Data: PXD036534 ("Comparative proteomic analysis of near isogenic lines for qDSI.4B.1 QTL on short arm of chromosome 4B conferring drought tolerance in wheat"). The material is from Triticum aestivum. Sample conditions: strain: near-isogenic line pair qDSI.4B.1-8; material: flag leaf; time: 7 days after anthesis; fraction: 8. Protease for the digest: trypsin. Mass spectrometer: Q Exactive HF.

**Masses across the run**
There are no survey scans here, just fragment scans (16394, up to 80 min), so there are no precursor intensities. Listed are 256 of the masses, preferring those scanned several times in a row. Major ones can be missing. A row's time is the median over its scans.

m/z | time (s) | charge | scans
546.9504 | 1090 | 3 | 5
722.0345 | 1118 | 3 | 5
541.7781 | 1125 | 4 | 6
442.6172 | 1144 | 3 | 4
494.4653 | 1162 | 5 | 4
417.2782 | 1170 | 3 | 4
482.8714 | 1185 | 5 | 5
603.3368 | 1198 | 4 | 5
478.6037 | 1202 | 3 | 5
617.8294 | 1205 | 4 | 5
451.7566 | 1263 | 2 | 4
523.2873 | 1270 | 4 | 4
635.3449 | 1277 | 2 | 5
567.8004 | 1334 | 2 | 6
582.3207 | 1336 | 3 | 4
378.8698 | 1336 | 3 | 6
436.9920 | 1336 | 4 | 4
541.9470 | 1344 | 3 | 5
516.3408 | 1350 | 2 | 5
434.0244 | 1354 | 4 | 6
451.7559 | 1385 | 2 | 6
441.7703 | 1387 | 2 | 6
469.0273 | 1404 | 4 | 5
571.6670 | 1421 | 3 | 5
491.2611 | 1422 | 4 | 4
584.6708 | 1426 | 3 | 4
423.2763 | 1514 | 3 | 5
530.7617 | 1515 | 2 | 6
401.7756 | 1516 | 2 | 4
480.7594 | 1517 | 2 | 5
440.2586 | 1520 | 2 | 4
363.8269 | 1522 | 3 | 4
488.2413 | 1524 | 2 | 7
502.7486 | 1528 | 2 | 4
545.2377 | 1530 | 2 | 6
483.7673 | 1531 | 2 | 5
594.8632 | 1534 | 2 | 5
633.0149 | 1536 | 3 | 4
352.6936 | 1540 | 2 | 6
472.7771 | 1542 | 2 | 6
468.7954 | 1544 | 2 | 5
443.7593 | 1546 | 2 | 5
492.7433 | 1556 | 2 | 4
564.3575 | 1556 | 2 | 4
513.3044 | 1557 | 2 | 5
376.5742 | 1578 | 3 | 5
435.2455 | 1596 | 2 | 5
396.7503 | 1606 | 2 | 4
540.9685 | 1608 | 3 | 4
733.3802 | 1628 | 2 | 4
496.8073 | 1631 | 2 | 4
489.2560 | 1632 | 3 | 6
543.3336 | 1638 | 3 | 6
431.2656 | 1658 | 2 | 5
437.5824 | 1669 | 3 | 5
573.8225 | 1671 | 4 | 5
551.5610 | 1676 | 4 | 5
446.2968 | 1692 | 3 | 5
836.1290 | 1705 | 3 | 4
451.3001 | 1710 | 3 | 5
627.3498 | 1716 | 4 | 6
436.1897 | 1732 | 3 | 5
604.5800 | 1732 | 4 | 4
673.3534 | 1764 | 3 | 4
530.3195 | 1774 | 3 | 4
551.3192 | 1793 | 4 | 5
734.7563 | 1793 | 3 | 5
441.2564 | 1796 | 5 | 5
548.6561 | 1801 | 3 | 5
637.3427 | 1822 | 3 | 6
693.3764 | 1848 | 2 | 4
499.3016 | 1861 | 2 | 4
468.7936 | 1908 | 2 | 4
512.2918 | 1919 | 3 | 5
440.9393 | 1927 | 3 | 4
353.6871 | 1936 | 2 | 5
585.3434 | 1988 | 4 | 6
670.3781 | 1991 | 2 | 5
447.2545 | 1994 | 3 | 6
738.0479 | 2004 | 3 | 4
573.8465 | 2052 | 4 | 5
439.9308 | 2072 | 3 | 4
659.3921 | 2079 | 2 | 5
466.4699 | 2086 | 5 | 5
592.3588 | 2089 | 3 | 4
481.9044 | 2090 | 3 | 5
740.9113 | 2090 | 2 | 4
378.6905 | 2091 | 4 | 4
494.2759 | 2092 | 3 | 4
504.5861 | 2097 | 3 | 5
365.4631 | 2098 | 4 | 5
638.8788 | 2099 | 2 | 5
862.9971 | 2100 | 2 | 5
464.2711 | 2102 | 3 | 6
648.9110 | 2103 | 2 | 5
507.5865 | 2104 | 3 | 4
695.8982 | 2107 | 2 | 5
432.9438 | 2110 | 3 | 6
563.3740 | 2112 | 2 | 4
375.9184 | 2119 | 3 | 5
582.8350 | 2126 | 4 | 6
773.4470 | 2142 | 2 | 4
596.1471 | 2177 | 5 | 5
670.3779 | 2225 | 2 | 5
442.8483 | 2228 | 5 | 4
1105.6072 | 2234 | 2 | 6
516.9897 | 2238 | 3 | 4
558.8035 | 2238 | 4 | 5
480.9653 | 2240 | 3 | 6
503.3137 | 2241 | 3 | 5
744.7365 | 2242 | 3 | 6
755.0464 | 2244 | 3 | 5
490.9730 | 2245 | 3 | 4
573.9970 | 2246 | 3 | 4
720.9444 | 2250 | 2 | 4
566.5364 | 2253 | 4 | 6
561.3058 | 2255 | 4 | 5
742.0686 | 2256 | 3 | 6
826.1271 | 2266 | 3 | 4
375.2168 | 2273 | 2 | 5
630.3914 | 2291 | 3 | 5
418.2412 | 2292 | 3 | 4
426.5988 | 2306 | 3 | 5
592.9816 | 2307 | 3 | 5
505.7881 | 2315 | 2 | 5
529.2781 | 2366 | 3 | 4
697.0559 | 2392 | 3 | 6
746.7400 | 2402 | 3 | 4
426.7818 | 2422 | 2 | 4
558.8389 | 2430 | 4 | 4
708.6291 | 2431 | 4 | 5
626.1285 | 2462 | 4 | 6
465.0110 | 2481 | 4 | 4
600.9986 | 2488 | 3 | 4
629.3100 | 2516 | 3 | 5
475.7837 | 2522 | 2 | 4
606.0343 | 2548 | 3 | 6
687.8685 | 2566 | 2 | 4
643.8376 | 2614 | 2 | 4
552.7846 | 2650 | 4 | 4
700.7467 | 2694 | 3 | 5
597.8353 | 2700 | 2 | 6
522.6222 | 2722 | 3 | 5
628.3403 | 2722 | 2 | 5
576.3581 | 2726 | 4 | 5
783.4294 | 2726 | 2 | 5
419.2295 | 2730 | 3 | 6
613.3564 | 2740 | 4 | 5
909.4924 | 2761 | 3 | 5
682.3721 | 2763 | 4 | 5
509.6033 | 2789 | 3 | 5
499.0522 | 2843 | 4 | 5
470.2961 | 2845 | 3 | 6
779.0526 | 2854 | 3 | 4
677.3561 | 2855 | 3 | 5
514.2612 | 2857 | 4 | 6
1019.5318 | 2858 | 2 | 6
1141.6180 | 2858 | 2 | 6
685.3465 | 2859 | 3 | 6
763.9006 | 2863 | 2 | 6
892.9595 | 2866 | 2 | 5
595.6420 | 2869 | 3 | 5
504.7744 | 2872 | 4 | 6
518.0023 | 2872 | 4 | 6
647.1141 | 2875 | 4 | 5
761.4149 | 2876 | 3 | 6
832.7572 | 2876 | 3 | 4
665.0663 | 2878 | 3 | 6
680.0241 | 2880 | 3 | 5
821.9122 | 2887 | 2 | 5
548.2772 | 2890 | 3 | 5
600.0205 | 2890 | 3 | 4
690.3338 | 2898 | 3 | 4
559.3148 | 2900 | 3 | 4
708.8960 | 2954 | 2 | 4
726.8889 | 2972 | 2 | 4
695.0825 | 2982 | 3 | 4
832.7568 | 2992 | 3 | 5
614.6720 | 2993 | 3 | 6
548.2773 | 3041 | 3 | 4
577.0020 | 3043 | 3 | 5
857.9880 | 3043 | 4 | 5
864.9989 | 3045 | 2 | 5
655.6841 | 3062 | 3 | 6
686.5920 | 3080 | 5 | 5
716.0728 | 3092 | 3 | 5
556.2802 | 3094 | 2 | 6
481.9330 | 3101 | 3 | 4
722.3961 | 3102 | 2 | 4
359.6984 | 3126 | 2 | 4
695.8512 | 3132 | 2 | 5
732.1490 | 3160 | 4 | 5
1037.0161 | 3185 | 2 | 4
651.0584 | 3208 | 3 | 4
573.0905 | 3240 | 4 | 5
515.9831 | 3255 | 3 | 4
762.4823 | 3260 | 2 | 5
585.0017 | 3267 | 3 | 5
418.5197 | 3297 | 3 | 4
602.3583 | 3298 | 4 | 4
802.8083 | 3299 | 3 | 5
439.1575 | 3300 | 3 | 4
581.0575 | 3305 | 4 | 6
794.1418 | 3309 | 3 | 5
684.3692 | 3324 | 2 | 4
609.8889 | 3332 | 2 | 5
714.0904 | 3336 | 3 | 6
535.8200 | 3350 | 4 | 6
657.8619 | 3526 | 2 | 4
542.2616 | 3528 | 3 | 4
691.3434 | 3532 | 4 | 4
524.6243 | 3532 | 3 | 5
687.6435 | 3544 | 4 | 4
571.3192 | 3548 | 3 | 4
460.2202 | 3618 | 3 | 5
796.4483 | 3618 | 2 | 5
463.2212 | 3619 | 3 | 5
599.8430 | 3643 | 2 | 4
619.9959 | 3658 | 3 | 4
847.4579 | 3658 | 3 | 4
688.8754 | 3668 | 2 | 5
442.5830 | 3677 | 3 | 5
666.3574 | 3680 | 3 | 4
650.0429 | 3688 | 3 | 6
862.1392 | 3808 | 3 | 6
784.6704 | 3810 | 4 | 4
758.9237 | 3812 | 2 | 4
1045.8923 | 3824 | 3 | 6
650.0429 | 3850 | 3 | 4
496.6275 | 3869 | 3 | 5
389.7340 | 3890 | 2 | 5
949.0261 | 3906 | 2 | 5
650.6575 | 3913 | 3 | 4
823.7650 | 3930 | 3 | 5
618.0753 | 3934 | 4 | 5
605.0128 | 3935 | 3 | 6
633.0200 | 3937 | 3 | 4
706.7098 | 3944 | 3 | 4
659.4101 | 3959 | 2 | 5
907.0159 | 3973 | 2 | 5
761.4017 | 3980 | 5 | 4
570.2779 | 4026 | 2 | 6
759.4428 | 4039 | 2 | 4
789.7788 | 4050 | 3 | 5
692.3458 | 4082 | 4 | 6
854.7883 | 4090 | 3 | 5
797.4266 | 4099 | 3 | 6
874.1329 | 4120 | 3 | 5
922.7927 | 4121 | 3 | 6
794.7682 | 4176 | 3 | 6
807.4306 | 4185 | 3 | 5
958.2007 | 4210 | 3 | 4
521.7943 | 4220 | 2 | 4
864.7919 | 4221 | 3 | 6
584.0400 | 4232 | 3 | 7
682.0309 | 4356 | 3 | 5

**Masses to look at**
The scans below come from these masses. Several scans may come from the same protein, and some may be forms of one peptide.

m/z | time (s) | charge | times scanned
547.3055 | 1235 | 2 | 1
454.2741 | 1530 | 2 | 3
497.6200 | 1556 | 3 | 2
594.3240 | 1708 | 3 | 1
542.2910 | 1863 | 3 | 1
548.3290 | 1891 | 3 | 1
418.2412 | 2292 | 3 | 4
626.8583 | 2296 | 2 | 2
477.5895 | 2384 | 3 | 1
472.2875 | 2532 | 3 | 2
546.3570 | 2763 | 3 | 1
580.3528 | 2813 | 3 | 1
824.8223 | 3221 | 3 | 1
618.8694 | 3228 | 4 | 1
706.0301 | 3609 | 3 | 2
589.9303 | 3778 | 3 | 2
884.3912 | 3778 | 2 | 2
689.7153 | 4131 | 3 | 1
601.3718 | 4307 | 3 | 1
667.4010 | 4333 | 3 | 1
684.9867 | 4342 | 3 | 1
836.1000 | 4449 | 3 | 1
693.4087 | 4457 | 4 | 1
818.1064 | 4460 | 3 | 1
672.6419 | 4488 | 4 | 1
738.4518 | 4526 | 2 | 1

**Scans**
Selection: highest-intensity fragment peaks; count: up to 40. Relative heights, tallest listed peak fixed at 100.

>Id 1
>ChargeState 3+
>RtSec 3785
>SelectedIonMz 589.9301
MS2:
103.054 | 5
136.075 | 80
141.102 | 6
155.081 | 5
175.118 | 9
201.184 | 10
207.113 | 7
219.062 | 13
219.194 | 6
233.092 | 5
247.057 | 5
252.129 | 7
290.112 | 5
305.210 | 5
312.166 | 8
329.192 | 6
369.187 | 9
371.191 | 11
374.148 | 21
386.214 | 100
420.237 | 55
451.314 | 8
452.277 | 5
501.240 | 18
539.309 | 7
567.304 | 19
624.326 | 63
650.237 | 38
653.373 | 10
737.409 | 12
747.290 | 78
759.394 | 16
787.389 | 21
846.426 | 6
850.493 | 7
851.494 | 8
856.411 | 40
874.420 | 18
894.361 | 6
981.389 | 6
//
Peptide call: (itraq8)-DFGYSFPC(mmts)DGPGR
Reliability: very strong, 99%
Identified fragments:
m/z 136.075: Y immonium
m/z 155.081: int(GP)
m/z 175.118: y1
m/z 219.062: int(PC(mmts)-28)
m/z 247.057: int(PC(mmts))
m/z 305.210: whole tag
m/z 312.166: y3-17
m/z 329.192: y3
m/z 369.187: y4-17
m/z 374.148: y7^2
m/z 386.214: y4
m/z 420.237: b1
m/z 501.240: y5
m/z 539.309: a2
m/z 567.304: b2
m/z 624.326: b3
m/z 650.237: y6
m/z 747.290: y7
m/z 759.394: a4
m/z 787.389: b4
m/z 846.426: a5
m/z 856.411: b5-18
m/z 874.420: b5
m/z 894.361: y8
m/z 981.389: y9

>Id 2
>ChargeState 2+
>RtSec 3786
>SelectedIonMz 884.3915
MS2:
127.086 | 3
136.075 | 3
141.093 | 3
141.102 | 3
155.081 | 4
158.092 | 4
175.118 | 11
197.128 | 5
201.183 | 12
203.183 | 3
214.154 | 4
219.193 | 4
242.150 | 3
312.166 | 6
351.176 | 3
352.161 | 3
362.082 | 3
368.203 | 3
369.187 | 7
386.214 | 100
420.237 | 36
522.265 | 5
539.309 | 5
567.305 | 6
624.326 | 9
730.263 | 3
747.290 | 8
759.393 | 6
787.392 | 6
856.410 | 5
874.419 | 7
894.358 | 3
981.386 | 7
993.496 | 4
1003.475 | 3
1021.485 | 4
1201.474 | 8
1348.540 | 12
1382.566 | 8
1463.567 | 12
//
Same neutral mass as scan 1, at another charge and at about the same time. The peaks in common include scan 1's b3, b4, b5, y1, y4, y7, y8 and y9.
Peptide call: (itraq8)-DFGYSFPC(mmts)DGPGR
Reliability: very strong, 99%
Identified fragments:
m/z 127.086: int(GP-28)
m/z 136.075: Y immonium
m/z 155.081: int(GP)
m/z 158.092: y1-17
m/z 175.118: y1
m/z 312.166: y3-17
m/z 362.082: int(PC(mmts)D)
m/z 368.203: y4-18
m/z 369.187: y4-17
m/z 386.214: y4
m/z 420.237: b1
m/z 539.309: a2
m/z 567.305: b2
m/z 624.326: b3
m/z 730.263: y7-17
m/z 747.290: y7
m/z 759.393: a4
m/z 787.392: b4
m/z 856.410: b5-18
m/z 874.419: b5
m/z 894.358: y8
m/z 981.386: y9
m/z 993.496: a6
m/z 1003.475: b6-18
m/z 1021.485: b6
m/z 1201.474: y11
m/z 1348.540: y12
m/z 1382.566: b9

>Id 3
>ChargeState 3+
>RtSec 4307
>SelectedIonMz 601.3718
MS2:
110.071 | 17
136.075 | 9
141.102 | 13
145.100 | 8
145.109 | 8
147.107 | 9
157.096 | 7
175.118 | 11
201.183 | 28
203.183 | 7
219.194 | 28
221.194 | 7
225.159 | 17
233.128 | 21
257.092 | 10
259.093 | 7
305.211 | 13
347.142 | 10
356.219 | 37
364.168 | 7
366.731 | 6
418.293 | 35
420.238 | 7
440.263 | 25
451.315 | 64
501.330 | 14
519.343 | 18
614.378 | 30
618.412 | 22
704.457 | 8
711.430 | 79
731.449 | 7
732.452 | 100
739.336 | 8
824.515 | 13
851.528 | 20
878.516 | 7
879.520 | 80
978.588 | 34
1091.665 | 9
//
Peptide call: (itraq8)-LTVNFVLPYK(itraq8)
Reliability: very strong, 99%
Identified fragments:
m/z 136.075: Y immonium
m/z 305.211: whole tag
m/z 356.219: y3^2
m/z 418.293: b1
m/z 451.315: y1
m/z 501.330: b2-18
m/z 519.343: b2
m/z 614.378: y2
m/z 618.412: b3
m/z 704.457: a4
m/z 711.430: y3
m/z 732.452: b4
m/z 824.515: y4
m/z 851.528: a5
m/z 879.520: b5
m/z 978.588: b6
m/z 1091.665: b7

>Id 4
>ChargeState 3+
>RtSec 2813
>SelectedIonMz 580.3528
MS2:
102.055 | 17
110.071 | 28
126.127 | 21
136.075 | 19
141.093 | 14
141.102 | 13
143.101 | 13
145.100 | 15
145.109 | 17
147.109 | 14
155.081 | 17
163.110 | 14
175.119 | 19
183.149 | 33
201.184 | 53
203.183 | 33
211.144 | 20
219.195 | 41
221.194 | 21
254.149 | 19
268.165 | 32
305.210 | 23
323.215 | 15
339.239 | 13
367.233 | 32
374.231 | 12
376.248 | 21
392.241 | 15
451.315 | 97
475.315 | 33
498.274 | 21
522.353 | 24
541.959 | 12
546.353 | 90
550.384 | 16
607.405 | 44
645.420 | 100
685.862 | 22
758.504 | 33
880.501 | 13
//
Peptide call: (itraq8)-AVAVLTGSEGVK(itraq8)
Reliability: very strong, 99%
Identified fragments:
m/z 102.055: E immonium
m/z 305.210: whole tag
m/z 376.248: b1
m/z 451.315: y1
m/z 475.315: b2
m/z 546.353: b3
m/z 550.384: y2
m/z 607.405: y3
m/z 645.420: b4
m/z 758.504: b5
m/z 880.501: y6

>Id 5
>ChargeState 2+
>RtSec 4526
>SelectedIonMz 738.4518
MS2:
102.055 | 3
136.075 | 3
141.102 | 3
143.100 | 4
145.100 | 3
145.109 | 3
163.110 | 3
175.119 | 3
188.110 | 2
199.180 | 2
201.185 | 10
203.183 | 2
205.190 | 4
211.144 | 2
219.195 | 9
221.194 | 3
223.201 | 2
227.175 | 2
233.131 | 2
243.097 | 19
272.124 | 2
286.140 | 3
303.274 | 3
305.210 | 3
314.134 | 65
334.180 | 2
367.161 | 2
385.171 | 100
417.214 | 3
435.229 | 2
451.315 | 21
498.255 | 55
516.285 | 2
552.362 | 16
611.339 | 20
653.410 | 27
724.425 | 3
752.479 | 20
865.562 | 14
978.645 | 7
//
Peptide call: (ac)-AEAALLLVTTK(itraq8)
Reliability: very strong, 99%
Identified fragments:
m/z 102.055: E immonium
m/z 199.180: int(LL-28)
m/z 227.175: int(LL)
m/z 243.097: b2
m/z 272.124: int(EAA)
m/z 286.140: a3
m/z 305.210: whole tag
m/z 314.134: b3
m/z 367.161: b4-18
m/z 385.171: b4
m/z 451.315: y1
m/z 498.255: b5
m/z 552.362: y2
m/z 611.339: b6
m/z 653.410: y3
m/z 724.425: b7
m/z 752.479: y4
m/z 865.562: y5
m/z 978.645: y6

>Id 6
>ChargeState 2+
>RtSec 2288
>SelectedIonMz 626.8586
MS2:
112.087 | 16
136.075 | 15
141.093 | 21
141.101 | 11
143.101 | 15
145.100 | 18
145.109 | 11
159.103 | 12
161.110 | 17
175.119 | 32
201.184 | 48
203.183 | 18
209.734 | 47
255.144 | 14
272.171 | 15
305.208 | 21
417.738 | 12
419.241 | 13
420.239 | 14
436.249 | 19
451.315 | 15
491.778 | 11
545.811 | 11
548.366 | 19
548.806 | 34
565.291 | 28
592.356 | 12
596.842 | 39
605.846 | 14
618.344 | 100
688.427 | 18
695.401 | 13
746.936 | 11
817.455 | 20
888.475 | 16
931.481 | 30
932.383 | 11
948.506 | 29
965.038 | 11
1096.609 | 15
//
Peptide call: (itraq8)-MELRFPR
Reliability: strong, 95%
Identified fragments:
m/z 112.087: R-17 immonium
m/z 175.119: y1
m/z 255.144: y2-17
m/z 272.171: y2
m/z 305.208: whole tag
m/z 417.738: b4^2
m/z 419.241: y3
m/z 436.249: b1
m/z 565.291: b2
m/z 618.344: prec-17^2
m/z 688.427: y5
m/z 817.455: y6

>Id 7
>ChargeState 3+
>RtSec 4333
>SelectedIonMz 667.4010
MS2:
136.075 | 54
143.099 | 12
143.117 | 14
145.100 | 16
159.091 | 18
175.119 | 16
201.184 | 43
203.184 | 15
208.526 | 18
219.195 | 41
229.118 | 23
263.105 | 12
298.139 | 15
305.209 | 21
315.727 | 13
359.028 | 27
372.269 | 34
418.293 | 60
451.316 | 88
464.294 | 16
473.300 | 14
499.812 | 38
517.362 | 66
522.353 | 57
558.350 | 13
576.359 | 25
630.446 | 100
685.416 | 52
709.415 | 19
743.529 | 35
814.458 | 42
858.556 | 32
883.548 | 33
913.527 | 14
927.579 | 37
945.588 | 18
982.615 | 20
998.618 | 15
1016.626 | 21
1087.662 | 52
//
Peptide call: (itraq8)-IVLIDSAAVEYAK(itraq8)
Reliability: very strong, 99%
Identified fragments:
m/z 136.075: Y immonium
m/z 229.118: int(ID)
m/z 305.209: whole tag
m/z 418.293: b1
m/z 451.316: y1
m/z 517.362: b2
m/z 522.353: y2
m/z 630.446: b3
m/z 685.416: y3
m/z 743.529: b4
m/z 814.458: y4
m/z 858.556: b5
m/z 913.527: y5
m/z 927.579: b6-18
m/z 945.588: b6
m/z 998.618: b7-18
m/z 1016.626: b7
m/z 1087.662: b8

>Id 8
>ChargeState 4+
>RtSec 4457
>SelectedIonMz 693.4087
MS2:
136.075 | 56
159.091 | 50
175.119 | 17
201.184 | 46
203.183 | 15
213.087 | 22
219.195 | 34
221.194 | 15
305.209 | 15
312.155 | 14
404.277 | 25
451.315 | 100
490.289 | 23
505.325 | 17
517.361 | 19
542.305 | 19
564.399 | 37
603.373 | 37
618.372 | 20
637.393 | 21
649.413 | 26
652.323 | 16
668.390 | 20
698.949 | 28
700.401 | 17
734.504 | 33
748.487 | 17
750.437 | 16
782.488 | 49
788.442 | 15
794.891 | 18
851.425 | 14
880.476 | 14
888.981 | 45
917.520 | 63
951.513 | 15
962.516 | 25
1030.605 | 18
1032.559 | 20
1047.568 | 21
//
Peptide call: (itraq8)-SLYSPDK(itraq8)VYDFIGLLK(itraq8)
Reliability: very strong, 99%
Identified fragments:
m/z 136.075: Y immonium
m/z 305.209: whole tag
m/z 451.315: y1
m/z 505.325: b2
m/z 564.399: y2
m/z 668.390: b3
m/z 700.401: b7^2
m/z 734.504: y4
m/z 888.981: b10^2
m/z 962.516: b11^2
m/z 1047.568: b13^2
Likely also present: (itraq8)-VVDLADIVADQWK(itraq8) [z=3] - b3 618.372, y2 637.393, y4 880.476, b6 917.520, y5 951.513, b7 1030.605

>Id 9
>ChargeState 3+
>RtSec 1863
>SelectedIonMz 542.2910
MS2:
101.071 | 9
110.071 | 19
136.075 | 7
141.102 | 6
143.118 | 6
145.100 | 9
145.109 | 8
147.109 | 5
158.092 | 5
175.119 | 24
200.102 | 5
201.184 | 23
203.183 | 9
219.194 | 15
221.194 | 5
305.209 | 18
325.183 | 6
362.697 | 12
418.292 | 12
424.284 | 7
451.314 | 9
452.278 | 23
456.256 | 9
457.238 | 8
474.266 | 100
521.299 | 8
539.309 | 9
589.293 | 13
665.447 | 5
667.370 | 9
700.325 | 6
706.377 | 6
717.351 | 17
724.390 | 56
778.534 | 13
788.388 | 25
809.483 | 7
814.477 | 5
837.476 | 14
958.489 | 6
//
Peptide call: (itraq8)-FSQGLAQDPTTR
Reliability: very strong, 99%
Identified fragments:
m/z 101.071: Q immonium
m/z 158.092: y1-17
m/z 175.119: y1
m/z 200.102: int(AQ)
m/z 424.284: a1
m/z 452.278: b1
m/z 456.256: y4-18
m/z 457.238: y4-17
m/z 474.266: y4
m/z 521.299: b2-18
m/z 539.309: b2
m/z 589.293: y5
m/z 667.370: b3
m/z 700.325: y6-17
m/z 706.377: b4-18
m/z 717.351: y6
m/z 724.390: b4
m/z 788.388: y7
m/z 809.483: a5
m/z 837.476: b5
m/z 958.489: y9

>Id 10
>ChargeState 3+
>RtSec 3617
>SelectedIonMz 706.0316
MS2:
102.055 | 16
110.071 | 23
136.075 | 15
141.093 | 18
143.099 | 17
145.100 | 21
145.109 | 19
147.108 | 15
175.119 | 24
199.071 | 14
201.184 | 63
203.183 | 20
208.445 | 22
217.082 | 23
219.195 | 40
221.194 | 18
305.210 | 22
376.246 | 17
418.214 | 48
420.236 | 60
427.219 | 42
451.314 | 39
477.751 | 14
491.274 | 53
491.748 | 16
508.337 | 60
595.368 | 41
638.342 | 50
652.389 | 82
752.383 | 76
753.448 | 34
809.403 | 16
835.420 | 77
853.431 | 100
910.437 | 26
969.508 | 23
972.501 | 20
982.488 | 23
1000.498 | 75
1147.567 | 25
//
Peptide call: (itraq8)-DAFNTFFSETGSGK(itraq8)
Reliability: very strong, 99%
Identified fragments:
m/z 102.055: E immonium
m/z 199.071: int(SE-18)
m/z 217.082: int(SE)
m/z 305.210: whole tag
m/z 420.236: b1
m/z 451.314: y1
m/z 491.274: b2
m/z 508.337: y2
m/z 595.368: y3
m/z 638.342: b3
m/z 652.389: y4
m/z 752.383: b4
m/z 835.420: b5-18
m/z 853.431: b5
m/z 969.508: y7
m/z 972.501: a6
m/z 982.488: b6-18
m/z 1000.498: b6
m/z 1147.567: b7

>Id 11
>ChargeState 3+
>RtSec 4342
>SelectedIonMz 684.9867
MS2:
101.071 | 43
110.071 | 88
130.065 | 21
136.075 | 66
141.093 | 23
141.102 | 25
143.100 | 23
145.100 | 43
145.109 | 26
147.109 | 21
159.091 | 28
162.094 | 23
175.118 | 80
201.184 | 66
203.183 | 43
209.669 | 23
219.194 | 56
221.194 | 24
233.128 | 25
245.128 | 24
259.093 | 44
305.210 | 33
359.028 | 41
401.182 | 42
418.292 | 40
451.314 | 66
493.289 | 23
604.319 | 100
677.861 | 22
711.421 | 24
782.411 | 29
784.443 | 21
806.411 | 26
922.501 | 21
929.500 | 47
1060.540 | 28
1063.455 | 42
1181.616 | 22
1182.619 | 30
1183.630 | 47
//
Peptide call: no peptide assigned

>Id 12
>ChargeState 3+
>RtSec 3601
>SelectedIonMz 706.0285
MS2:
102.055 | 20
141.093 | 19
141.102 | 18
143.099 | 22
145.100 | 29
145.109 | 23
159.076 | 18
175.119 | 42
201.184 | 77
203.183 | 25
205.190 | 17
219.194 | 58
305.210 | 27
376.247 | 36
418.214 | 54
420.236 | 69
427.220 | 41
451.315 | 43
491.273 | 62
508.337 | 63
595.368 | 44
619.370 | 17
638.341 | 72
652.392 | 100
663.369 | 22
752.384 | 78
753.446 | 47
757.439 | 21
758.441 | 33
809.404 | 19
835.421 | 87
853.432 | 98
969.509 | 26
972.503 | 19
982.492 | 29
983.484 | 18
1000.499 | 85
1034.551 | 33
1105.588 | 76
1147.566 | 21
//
Same precursor as scan 10 and at about the same time. The peaks in common include that scan's b5, b6, b7, y1, y2, y3, y4 and y7.
Peptide call: (itraq8)-DAFNTFFSETGSGK(itraq8)
Reliability: very strong, 99%
Identified fragments:
m/z 102.055: E immonium
m/z 159.076: int(TG)
m/z 305.210: whole tag
m/z 420.236: b1
m/z 451.315: y1
m/z 491.273: b2
m/z 508.337: y2
m/z 595.368: y3
m/z 638.341: b3
m/z 652.392: y4
m/z 752.384: b4
m/z 835.421: b5-18
m/z 853.432: b5
m/z 969.509: y7
m/z 972.503: a6
m/z 982.492: b6-18
m/z 1000.499: b6
m/z 1147.566: b7

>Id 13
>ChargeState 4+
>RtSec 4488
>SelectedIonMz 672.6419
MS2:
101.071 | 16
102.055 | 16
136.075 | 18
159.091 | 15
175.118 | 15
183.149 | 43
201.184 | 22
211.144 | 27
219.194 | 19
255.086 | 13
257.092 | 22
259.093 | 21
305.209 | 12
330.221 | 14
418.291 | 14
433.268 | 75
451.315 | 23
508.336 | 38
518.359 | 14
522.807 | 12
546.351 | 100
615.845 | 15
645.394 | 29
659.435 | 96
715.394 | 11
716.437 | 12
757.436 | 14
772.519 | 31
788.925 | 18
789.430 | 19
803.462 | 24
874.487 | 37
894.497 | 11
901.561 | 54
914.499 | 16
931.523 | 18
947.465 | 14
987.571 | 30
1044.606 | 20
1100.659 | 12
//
Peptide call: (itraq8)-QILIEPIFAQWIQSAHGK(itraq8)
Reliability: very strong, 99%
Identified fragments:
m/z 101.071: Q immonium
m/z 102.055: E immonium
m/z 159.091: W immonium
m/z 183.149: int(PI-28)
m/z 211.144: int(PI)
m/z 305.209: whole tag
m/z 433.268: b1
m/z 451.315: y1
m/z 508.336: y2
m/z 518.359: a2
m/z 522.807: y7^2
m/z 546.351: b2
m/z 615.845: y8^2
m/z 645.394: y3
m/z 659.435: b3
m/z 715.394: y10^2
m/z 716.437: y4
m/z 772.519: b4
m/z 788.925: y11^2
m/z 789.430: y11^2 iso1
m/z 803.462: y5
m/z 901.561: b5
m/z 914.499: y6-17
m/z 931.523: y6
m/z 1044.606: y7

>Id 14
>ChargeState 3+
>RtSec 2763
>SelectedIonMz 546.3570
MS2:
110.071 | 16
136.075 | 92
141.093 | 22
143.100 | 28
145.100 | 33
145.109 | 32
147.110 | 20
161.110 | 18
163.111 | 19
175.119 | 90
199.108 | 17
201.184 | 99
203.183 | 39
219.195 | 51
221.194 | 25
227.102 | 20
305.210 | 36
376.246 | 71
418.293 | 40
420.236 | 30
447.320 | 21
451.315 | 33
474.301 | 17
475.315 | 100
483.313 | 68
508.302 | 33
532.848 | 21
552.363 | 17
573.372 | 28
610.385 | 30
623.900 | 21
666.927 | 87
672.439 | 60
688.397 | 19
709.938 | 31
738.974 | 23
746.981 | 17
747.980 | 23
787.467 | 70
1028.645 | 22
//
Peptide call: (itraq8)-LK(itraq8)DVVTVVR
Reliability: very strong, 99%
Identified fragments:
m/z 175.119: y1
m/z 305.210: whole tag
m/z 418.293: b1
m/z 474.301: y4
m/z 483.313: b3^2
m/z 532.848: b4^2
m/z 573.372: y5
m/z 610.385: y8^2
m/z 623.900: b6-18^2
m/z 672.439: y6
m/z 787.467: y7

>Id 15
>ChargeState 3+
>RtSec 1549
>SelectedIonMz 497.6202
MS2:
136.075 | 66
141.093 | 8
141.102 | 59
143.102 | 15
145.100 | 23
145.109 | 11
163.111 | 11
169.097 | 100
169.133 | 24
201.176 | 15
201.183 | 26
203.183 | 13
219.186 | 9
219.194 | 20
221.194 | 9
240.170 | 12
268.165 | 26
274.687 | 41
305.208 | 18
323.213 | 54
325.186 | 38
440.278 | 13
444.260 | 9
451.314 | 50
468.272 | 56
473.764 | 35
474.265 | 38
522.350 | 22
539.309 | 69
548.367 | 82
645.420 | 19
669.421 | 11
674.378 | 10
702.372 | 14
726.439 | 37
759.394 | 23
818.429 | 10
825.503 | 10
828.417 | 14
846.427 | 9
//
Peptide call: (itraq8)-YAYGSPPK(itraq8)
Reliability: very strong, 99%
Identified fragments:
m/z 136.075: Y immonium
m/z 274.687: y2^2
m/z 305.208: whole tag
m/z 323.213: y3^2
m/z 440.278: a1
m/z 451.314: y1
m/z 468.272: b1
m/z 539.309: b2
m/z 548.367: y2
m/z 645.420: y3
m/z 674.378: a3
m/z 702.372: b3
m/z 759.394: b4
m/z 818.429: a5
m/z 828.417: b5-18
m/z 846.427: b5

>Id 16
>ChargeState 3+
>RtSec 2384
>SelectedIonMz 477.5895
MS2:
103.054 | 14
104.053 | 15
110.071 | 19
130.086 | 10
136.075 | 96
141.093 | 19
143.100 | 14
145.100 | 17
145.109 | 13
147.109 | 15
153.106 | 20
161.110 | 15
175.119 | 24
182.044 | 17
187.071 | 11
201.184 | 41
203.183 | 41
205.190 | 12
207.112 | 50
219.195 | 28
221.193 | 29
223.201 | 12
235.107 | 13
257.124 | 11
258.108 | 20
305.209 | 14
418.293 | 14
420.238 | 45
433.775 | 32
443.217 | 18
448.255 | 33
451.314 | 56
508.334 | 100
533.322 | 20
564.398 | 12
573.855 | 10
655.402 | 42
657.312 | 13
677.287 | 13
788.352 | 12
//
Peptide call: no reliable match

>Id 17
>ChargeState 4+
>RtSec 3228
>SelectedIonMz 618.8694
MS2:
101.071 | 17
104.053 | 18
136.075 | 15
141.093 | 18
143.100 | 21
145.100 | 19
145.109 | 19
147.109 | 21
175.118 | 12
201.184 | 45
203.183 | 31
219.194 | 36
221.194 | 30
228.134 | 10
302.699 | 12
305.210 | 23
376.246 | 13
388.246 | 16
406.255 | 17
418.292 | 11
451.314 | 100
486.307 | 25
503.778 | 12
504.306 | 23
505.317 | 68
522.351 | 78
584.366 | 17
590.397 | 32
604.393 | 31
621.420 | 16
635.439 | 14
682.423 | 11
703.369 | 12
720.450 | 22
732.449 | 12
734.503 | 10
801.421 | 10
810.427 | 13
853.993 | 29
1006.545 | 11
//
Peptide call: (itraq8)-TVVQAQK(itraq8)LDDMLAK(itraq8)
Reliability: very strong, 99%
Identified fragments:
m/z 101.071: Q immonium
m/z 104.053: M immonium
m/z 305.210: whole tag
m/z 406.255: b1
m/z 451.314: y1
m/z 522.351: y2
m/z 604.393: b3
m/z 635.439: y3
m/z 682.423: b7^2
m/z 732.449: b4
m/z 853.993: b10^2

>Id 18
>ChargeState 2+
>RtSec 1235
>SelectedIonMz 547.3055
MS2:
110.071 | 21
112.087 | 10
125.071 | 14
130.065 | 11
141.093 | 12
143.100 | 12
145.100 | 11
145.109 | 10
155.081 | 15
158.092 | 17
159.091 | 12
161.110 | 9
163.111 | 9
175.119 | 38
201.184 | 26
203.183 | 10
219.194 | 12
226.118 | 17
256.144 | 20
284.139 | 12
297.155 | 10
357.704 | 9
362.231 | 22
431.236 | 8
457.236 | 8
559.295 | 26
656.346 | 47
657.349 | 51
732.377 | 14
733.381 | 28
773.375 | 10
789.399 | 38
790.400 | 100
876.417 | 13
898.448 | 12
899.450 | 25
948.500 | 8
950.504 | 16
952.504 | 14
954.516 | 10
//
Peptide call: (itraq8)-GPAFNAGR
Reliability: very weak, 25%
Identified fragments:
m/z 112.087: R-17 immonium
m/z 158.092: y1-17
m/z 175.119: y1
m/z 362.231: b1
m/z 732.377: y7

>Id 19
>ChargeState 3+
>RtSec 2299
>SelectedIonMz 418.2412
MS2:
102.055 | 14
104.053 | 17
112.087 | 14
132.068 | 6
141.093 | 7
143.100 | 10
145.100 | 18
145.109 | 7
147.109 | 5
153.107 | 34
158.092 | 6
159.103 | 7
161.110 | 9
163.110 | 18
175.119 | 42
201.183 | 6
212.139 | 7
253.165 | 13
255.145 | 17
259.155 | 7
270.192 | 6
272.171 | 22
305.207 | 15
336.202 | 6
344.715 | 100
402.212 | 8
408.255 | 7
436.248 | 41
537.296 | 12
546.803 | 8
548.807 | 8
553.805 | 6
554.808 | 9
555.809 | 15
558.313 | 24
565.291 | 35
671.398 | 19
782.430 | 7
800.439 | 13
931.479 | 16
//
Same neutral mass as scan 6, at another charge and at about the same time. Recurring here: scan 6's b1, b2, y1 and y2.
Peptide call: (itraq8)-MELRFPR
Reliability: very strong, 98%
Identified fragments:
m/z 102.055: E immonium
m/z 104.053: M immonium
m/z 112.087: R-17 immonium
m/z 158.092: y1-17
m/z 175.119: y1
m/z 255.145: y2-17
m/z 270.192: int(LR)
m/z 272.171: y2
m/z 336.202: y5-17^2
m/z 344.715: y5^2
m/z 402.212: y3-17
m/z 408.255: a1
m/z 436.248: b1
m/z 537.296: a2
m/z 558.313: y4-17
m/z 565.291: b2
m/z 671.398: y5-17
m/z 800.439: y6-17

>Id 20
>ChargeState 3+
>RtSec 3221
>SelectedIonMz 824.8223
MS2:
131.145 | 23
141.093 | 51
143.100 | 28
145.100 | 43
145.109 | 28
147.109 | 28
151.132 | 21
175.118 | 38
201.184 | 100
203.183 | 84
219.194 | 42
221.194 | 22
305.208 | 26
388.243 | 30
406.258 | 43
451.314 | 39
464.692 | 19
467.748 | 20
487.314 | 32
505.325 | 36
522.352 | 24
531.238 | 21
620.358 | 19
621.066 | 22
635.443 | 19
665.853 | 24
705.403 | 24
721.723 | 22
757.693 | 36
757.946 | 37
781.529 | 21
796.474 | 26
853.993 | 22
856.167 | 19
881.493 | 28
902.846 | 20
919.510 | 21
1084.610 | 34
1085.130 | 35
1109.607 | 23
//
The same neutral mass as scan 17, at another charge and at about the same time. Shared peaks include that scan's b1, b10^2, y1 and y2.
Peptide call: (itraq8)-TVVQAQK(itraq8)LDDMLAK(itraq8)
Reliability: very strong, 99%
Identified fragments:
m/z 305.208: whole tag
m/z 406.258: b1
m/z 451.314: y1
m/z 487.314: b2-18
m/z 505.325: b2
m/z 522.352: y2
m/z 796.474: b9^2
m/z 853.993: b10^2
m/z 881.493: y5
m/z 919.510: b11^2
m/z 1109.607: y7

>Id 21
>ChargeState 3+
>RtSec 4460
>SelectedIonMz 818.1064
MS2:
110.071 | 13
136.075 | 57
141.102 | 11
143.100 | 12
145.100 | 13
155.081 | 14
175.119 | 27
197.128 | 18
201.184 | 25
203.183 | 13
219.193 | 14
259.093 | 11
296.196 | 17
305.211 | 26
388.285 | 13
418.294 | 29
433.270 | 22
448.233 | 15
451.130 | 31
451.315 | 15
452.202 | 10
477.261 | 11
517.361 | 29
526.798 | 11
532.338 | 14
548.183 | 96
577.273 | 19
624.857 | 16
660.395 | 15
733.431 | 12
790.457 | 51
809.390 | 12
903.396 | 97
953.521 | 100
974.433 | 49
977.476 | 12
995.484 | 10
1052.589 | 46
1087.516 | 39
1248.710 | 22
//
Peptide call: (itraq8)-LVSEGYVLTVLAPNDEAMAR
Reliability: very strong, 99%
Identified fragments:
m/z 136.075: Y immonium
m/z 175.119: y1
m/z 305.211: whole tag
m/z 418.294: b1
m/z 448.233: y4
m/z 452.202: y8^2
m/z 517.361: b2
m/z 577.273: y5
m/z 733.431: b4
m/z 790.457: b5
m/z 903.396: y8
m/z 953.521: b6
m/z 974.433: y9
m/z 1052.589: b7
m/z 1087.516: y10
m/z 1248.710: b9-18

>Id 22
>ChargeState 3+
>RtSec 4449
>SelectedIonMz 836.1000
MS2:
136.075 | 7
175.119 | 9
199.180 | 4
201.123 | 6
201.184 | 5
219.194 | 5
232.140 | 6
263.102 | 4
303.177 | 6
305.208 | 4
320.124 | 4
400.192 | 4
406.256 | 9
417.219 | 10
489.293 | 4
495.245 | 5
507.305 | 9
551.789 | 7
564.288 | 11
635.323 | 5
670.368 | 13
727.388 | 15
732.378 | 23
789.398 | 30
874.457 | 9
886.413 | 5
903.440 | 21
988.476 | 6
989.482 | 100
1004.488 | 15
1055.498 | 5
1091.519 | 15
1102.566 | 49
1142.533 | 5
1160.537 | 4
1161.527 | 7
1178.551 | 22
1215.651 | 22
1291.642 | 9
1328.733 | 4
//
Peptide call: (itraq8)-TTYGFDILLSSTNGPAFNAGR
Reliability: very strong, 99%
Identified fragments:
m/z 136.075: Y immonium
m/z 175.119: y1
m/z 201.123: int(LS)
m/z 232.140: y2
m/z 263.102: int(FD)
m/z 303.177: y3
m/z 320.124: int(GFD)
m/z 400.192: y4-17
m/z 406.256: b1
m/z 417.219: y4
m/z 489.293: b2-18
m/z 507.305: b2
m/z 564.288: y5
m/z 635.323: y6
m/z 670.368: b3
m/z 727.388: b4
m/z 732.378: y7
m/z 789.398: y8
m/z 874.457: b5
m/z 886.413: y9-17
m/z 903.440: y9
m/z 989.482: b6
m/z 1004.488: y10
m/z 1091.519: y11
m/z 1102.566: b7
m/z 1160.537: y12-18
m/z 1161.527: y12-17
m/z 1178.551: y12
m/z 1215.651: b8
m/z 1291.642: y13
m/z 1328.733: b9

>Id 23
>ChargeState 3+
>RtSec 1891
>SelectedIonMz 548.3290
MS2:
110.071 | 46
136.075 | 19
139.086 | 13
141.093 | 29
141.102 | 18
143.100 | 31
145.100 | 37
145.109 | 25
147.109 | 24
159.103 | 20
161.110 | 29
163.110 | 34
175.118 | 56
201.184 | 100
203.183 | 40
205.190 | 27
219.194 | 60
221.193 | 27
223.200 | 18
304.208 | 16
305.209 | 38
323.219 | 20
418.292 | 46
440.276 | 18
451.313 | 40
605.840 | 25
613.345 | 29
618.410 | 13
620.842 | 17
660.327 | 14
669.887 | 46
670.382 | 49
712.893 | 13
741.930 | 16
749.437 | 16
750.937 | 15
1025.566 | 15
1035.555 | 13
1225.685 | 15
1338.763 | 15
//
Peptide call: (itraq8)-ITVMTADRK(itraq8)
Reliability: very strong, 98%
Identified fragments:
m/z 304.208: y2^2
m/z 305.209: whole tag
m/z 418.292: b1
m/z 451.313: y1
m/z 613.345: y8^2
m/z 618.410: b3
m/z 749.437: b4
m/z 1025.566: y6
m/z 1225.685: y8

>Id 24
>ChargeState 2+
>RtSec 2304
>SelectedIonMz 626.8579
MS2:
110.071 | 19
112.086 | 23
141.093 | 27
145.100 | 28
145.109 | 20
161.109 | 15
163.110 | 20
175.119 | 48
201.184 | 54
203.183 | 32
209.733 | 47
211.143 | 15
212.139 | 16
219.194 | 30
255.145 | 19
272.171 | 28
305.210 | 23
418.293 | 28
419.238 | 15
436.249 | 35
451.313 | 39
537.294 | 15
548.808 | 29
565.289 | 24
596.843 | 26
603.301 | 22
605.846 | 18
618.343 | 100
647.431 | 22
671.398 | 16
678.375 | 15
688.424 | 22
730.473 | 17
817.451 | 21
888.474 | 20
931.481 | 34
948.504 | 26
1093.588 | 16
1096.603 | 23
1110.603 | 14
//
The same neutral mass as scan 19, in a different charge state and at about the same time. Shared peaks include scan 19's b1, b2, y1 and y2.
Peptide call: (itraq8)-MELRFPR
Reliability: very strong, 99%
Identified fragments:
m/z 112.086: R-17 immonium
m/z 175.119: y1
m/z 255.145: y2-17
m/z 272.171: y2
m/z 305.210: whole tag
m/z 419.238: y3
m/z 436.249: b1
m/z 537.294: a2
m/z 565.289: b2
m/z 618.343: prec-17^2
m/z 671.398: y5-17
m/z 678.375: b3
m/z 688.424: y5
m/z 817.451: b4-17

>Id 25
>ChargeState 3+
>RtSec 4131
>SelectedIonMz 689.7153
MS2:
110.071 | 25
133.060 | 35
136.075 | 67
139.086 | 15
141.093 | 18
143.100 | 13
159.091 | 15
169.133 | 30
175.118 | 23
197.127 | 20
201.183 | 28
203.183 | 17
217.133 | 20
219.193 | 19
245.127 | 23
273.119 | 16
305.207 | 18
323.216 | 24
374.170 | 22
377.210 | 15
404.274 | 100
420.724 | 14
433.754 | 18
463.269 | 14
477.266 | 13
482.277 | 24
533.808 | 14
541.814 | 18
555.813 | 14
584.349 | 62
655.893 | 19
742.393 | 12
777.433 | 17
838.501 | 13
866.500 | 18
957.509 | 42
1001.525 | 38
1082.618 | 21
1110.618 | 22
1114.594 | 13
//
Peptide call: (itraq8)-YRELPFPFEPVGVGR
Reliability: strong, 90%
Identified fragments:
m/z 136.075: Y immonium
m/z 175.118: y1
m/z 374.170: int(PFE)
m/z 377.210: b3^2
m/z 433.754: b4^2
m/z 482.277: b5^2
m/z 555.813: b6^2
m/z 584.349: y6
m/z 742.393: b9^2
m/z 838.501: a4
m/z 866.500: b4
m/z 957.509: y9
m/z 1082.618: a6
m/z 1110.618: b6

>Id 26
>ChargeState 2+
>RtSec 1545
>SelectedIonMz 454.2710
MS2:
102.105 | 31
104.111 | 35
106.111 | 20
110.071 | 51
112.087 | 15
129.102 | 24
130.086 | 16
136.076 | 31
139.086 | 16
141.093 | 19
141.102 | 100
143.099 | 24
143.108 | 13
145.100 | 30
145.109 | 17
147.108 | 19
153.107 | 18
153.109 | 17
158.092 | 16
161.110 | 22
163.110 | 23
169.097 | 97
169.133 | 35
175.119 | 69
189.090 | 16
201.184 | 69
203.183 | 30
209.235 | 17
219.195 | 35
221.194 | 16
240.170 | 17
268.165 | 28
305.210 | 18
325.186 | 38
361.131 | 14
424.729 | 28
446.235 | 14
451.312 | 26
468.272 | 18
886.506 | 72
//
Peptide call: no reliable match

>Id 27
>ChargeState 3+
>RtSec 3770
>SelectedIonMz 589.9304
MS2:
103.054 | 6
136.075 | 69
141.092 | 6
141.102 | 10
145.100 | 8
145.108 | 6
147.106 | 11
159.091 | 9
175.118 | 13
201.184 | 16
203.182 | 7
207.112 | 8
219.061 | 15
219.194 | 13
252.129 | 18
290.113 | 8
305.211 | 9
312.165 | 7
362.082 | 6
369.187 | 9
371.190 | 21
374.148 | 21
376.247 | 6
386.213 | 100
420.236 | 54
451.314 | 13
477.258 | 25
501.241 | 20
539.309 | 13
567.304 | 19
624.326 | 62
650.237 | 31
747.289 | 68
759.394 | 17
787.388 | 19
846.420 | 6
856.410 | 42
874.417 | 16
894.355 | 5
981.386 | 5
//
The same precursor as scan 1 and at about the same time. Recurring here: scan 1's y1, y4, y5, y6, y7, y7^2, y8 and y9.
Peptide call: (itraq8)-DFGYSFPC(mmts)DGPGR
Reliability: very strong, 99%
Identified fragments:
m/z 136.075: Y immonium
m/z 175.118: y1
m/z 305.211: whole tag
m/z 312.165: y3-17
m/z 362.082: int(PC(mmts)D)
m/z 369.187: y4-17
m/z 374.148: y7^2
m/z 386.213: y4
m/z 420.236: b1
m/z 501.241: y5
m/z 539.309: a2
m/z 567.304: b2
m/z 624.326: b3
m/z 650.237: y6
m/z 747.289: y7
m/z 759.394: a4
m/z 787.388: b4
m/z 846.420: a5
m/z 856.410: b5-18
m/z 874.417: b5
m/z 894.355: y8
m/z 981.386: y9

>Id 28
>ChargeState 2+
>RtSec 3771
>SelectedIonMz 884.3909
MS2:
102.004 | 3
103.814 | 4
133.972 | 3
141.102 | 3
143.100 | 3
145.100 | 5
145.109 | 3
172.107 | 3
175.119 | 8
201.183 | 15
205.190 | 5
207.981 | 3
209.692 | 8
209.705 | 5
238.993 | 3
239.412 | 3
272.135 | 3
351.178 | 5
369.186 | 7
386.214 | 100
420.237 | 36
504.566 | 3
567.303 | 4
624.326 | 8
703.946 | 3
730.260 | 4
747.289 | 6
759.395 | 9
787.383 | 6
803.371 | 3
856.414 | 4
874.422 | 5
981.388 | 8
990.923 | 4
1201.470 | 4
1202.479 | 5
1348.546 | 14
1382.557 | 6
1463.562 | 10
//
Same precursor as scan 2 and at about the same time. The peaks in common include scan 2's b5, b9, y1, y4, y7, y9, y11 and y12.
Peptide call: (itraq8)-DFGYSFPC(mmts)DGPGR
Reliability: very strong, 98%
Identified fragments:
m/z 175.119: y1
m/z 369.186: y4-17
m/z 386.214: y4
m/z 420.237: b1
m/z 567.303: b2
m/z 624.326: b3
m/z 730.260: y7-17
m/z 747.289: y7
m/z 759.395: a4
m/z 787.383: b4
m/z 856.414: b5-18
m/z 874.422: b5
m/z 981.388: y9
m/z 1201.470: y11
m/z 1202.479: y11 iso1
m/z 1348.546: y12
m/z 1382.557: b9

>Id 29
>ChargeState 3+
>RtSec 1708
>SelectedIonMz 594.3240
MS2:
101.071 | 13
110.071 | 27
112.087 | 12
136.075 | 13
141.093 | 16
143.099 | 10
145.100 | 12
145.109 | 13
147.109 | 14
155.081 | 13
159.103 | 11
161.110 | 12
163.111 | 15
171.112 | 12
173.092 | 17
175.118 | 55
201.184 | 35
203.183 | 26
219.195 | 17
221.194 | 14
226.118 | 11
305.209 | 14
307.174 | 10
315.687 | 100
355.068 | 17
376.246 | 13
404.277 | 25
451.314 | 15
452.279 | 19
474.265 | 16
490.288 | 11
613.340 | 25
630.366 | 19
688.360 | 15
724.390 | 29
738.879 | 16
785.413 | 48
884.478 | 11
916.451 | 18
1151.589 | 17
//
Compared with scan 9, the neutral mass is about 156.10 Da heavier. Recurring here: that scan's b1, b4 and y1. Moved by the same mass: scan 9's y4 to 630.366 (y5 here).
Peptide call: (itraq8)-FSQGLAQDPTTRR
Reliability: strong, 90%
Identified fragments:
m/z 101.071: Q immonium
m/z 112.087: R-17 immonium
m/z 175.118: y1
m/z 305.209: whole tag
m/z 307.174: y5-17^2
m/z 315.687: y5^2
m/z 452.279: b1
m/z 613.340: y5-17
m/z 630.366: y5
m/z 724.390: b4
m/z 1151.589: b8

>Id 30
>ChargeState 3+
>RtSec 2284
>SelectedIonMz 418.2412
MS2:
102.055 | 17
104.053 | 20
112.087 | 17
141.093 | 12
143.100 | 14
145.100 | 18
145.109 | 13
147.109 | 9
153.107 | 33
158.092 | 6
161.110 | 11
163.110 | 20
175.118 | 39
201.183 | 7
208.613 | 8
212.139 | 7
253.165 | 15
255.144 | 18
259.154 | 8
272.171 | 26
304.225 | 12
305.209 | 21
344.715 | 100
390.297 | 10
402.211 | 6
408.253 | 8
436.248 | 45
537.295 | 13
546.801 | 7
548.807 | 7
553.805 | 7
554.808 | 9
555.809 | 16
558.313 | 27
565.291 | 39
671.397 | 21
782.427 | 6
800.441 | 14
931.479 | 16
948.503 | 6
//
The same precursor as scan 19 and at about the same time. Shared peaks include scan 19's b1, b2, y1, y2 and y5^2.
Peptide call: (itraq8)-MELRFPR
Reliability: very strong, 98%
Identified fragments:
m/z 102.055: E immonium
m/z 104.053: M immonium
m/z 112.087: R-17 immonium
m/z 158.092: y1-17
m/z 175.118: y1
m/z 255.144: y2-17
m/z 272.171: y2
m/z 344.715: y5^2
m/z 402.211: y3-17
m/z 408.253: a1
m/z 436.248: b1
m/z 537.295: a2
m/z 558.313: y4-17
m/z 565.291: b2
m/z 671.397: y5-17
m/z 800.441: y6-17

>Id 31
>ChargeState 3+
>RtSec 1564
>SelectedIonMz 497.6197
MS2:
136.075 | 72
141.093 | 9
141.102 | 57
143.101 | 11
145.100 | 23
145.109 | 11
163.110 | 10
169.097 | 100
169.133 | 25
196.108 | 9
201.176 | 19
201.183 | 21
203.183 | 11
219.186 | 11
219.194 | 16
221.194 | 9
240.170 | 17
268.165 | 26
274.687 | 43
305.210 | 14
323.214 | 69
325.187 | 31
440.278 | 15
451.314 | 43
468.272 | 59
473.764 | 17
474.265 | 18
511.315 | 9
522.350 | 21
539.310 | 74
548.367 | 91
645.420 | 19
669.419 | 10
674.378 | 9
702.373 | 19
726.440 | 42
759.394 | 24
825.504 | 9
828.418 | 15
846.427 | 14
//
The same precursor as scan 15 and at about the same time. Shared peaks include that scan's b3, b4, b5, y1, y2, y2^2, y3 and y3^2.
Peptide call: (itraq8)-YAYGSPPK(itraq8)
Reliability: very strong, 99%
Identified fragments:
m/z 136.075: Y immonium
m/z 274.687: y2^2
m/z 305.210: whole tag
m/z 323.214: y3^2
m/z 440.278: a1
m/z 451.314: y1
m/z 468.272: b1
m/z 511.315: a2
m/z 539.310: b2
m/z 548.367: y2
m/z 645.420: y3
m/z 674.378: a3
m/z 702.373: b3
m/z 759.394: b4
m/z 828.418: b5-18
m/z 846.427: b5

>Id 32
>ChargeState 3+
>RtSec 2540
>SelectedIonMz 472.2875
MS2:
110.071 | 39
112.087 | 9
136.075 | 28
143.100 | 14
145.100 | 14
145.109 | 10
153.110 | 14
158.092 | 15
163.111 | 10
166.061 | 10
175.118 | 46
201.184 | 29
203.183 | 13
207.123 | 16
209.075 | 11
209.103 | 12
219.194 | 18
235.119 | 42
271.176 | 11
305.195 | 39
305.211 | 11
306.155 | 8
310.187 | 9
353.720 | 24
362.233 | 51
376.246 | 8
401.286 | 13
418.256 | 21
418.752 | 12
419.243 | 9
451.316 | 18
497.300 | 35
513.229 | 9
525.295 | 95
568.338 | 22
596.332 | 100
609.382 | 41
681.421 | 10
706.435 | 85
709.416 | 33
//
Peptide call: not identified

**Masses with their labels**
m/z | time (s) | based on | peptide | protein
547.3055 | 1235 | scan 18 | (itraq8)-GPAFNAGR (only a guess) | psaB, if the peptide is right
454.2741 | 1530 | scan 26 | not assigned | -
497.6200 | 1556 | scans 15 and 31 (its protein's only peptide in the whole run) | (itraq8)-YAYGSPPK(itraq8) | Selenoprotein F (A0A3B6ERP3) (rests on one peptide)
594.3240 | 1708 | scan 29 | (itraq8)-FSQGLAQDPTTRR | psaB
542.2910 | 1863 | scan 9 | (itraq8)-FSQGLAQDPTTR | psaB
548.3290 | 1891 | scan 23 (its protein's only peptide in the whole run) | (itraq8)-ITVMTADRK(itraq8) | Probable N-acetyl-gamma-glutamyl-phosphate reductase, chloroplastic (A0A9R1K7J7) (rests on one peptide)
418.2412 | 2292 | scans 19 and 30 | (itraq8)-MELRFPR | psaB
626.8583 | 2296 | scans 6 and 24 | (itraq8)-MELRFPR | psaB
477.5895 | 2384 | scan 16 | not assigned | -
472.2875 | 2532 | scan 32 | not assigned | -
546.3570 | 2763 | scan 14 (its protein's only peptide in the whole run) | (itraq8)-LK(itraq8)DVVTVVR | Ubiquinol oxidase (A0A3B6NT71) (rests on one peptide)
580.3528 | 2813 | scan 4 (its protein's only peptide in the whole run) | (itraq8)-AVAVLTGSEGVK(itraq8) | Superoxide dismutase [Cu-Zn] (A0A3B6ASA5) (rests on one peptide)
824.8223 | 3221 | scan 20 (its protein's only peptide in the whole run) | (itraq8)-TVVQAQK(itraq8)LDDMLAK(itraq8) | adenylate kinase (A0A3B6TUN6) (rests on one peptide)
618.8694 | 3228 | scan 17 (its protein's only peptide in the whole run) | (itraq8)-TVVQAQK(itraq8)LDDMLAK(itraq8) | adenylate kinase (A0A3B6TUN6) (rests on one peptide)
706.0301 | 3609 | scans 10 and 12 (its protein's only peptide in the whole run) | (itraq8)-DAFNTFFSETGSGK(itraq8) | Tubulin alpha chain (A4K4Z0) (rests on one peptide)
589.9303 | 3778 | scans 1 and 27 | (itraq8)-DFGYSFPC(mmts)DGPGR | psaB
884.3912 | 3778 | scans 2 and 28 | (itraq8)-DFGYSFPC(mmts)DGPGR | psaB
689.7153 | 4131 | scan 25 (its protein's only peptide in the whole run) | (itraq8)-YRELPFPFEPVGVGR | Methyltransferase domain-containing protein (A0A9R1IA16) (rests on one peptide)
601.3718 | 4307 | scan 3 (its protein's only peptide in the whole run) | (itraq8)-LTVNFVLPYK(itraq8) | ATP synthase subunit delta', mitochondrial (A0A9R1ET21) (rests on one peptide)
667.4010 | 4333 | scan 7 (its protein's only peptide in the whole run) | (itraq8)-IVLIDSAAVEYAK(itraq8) | phosphoribosylformylglycinamidine synthase (A0A3B6C6Q7) (rests on one peptide)
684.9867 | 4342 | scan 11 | not assigned | -
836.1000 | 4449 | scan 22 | (itraq8)-TTYGFDILLSSTNGPAFNAGR | psaB
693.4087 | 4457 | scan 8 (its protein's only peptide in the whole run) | (itraq8)-SLYSPDK(itraq8)VYDFIGLLK(itraq8) | gstu1C (rests on one peptide)
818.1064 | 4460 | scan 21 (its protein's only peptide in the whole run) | (itraq8)-LVSEGYVLTVLAPNDEAMAR | FAS1 domain-containing protein (A0A9R1KVP2) (rests on one peptide)
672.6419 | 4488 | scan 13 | (itraq8)-QILIEPIFAQWIQSAHGK(itraq8) | psaB
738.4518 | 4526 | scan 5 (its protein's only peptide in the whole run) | (ac)-AEAALLLVTTK(itraq8) | NB-ARC domain-containing protein (A0A3B6U9G4) (rests on one peptide)

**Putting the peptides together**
- Scans 1, 2, 6, 9, 13, 19, 22, 24, 27, 28, 29 and 30: 6 peptides of Photosystem I P700 chlorophyll a apoprotein A2 (psaB, P58386). These scans cover residues 1-20, 452-490 and 552-564 of its 734 residues. Scan 18 may belong here too.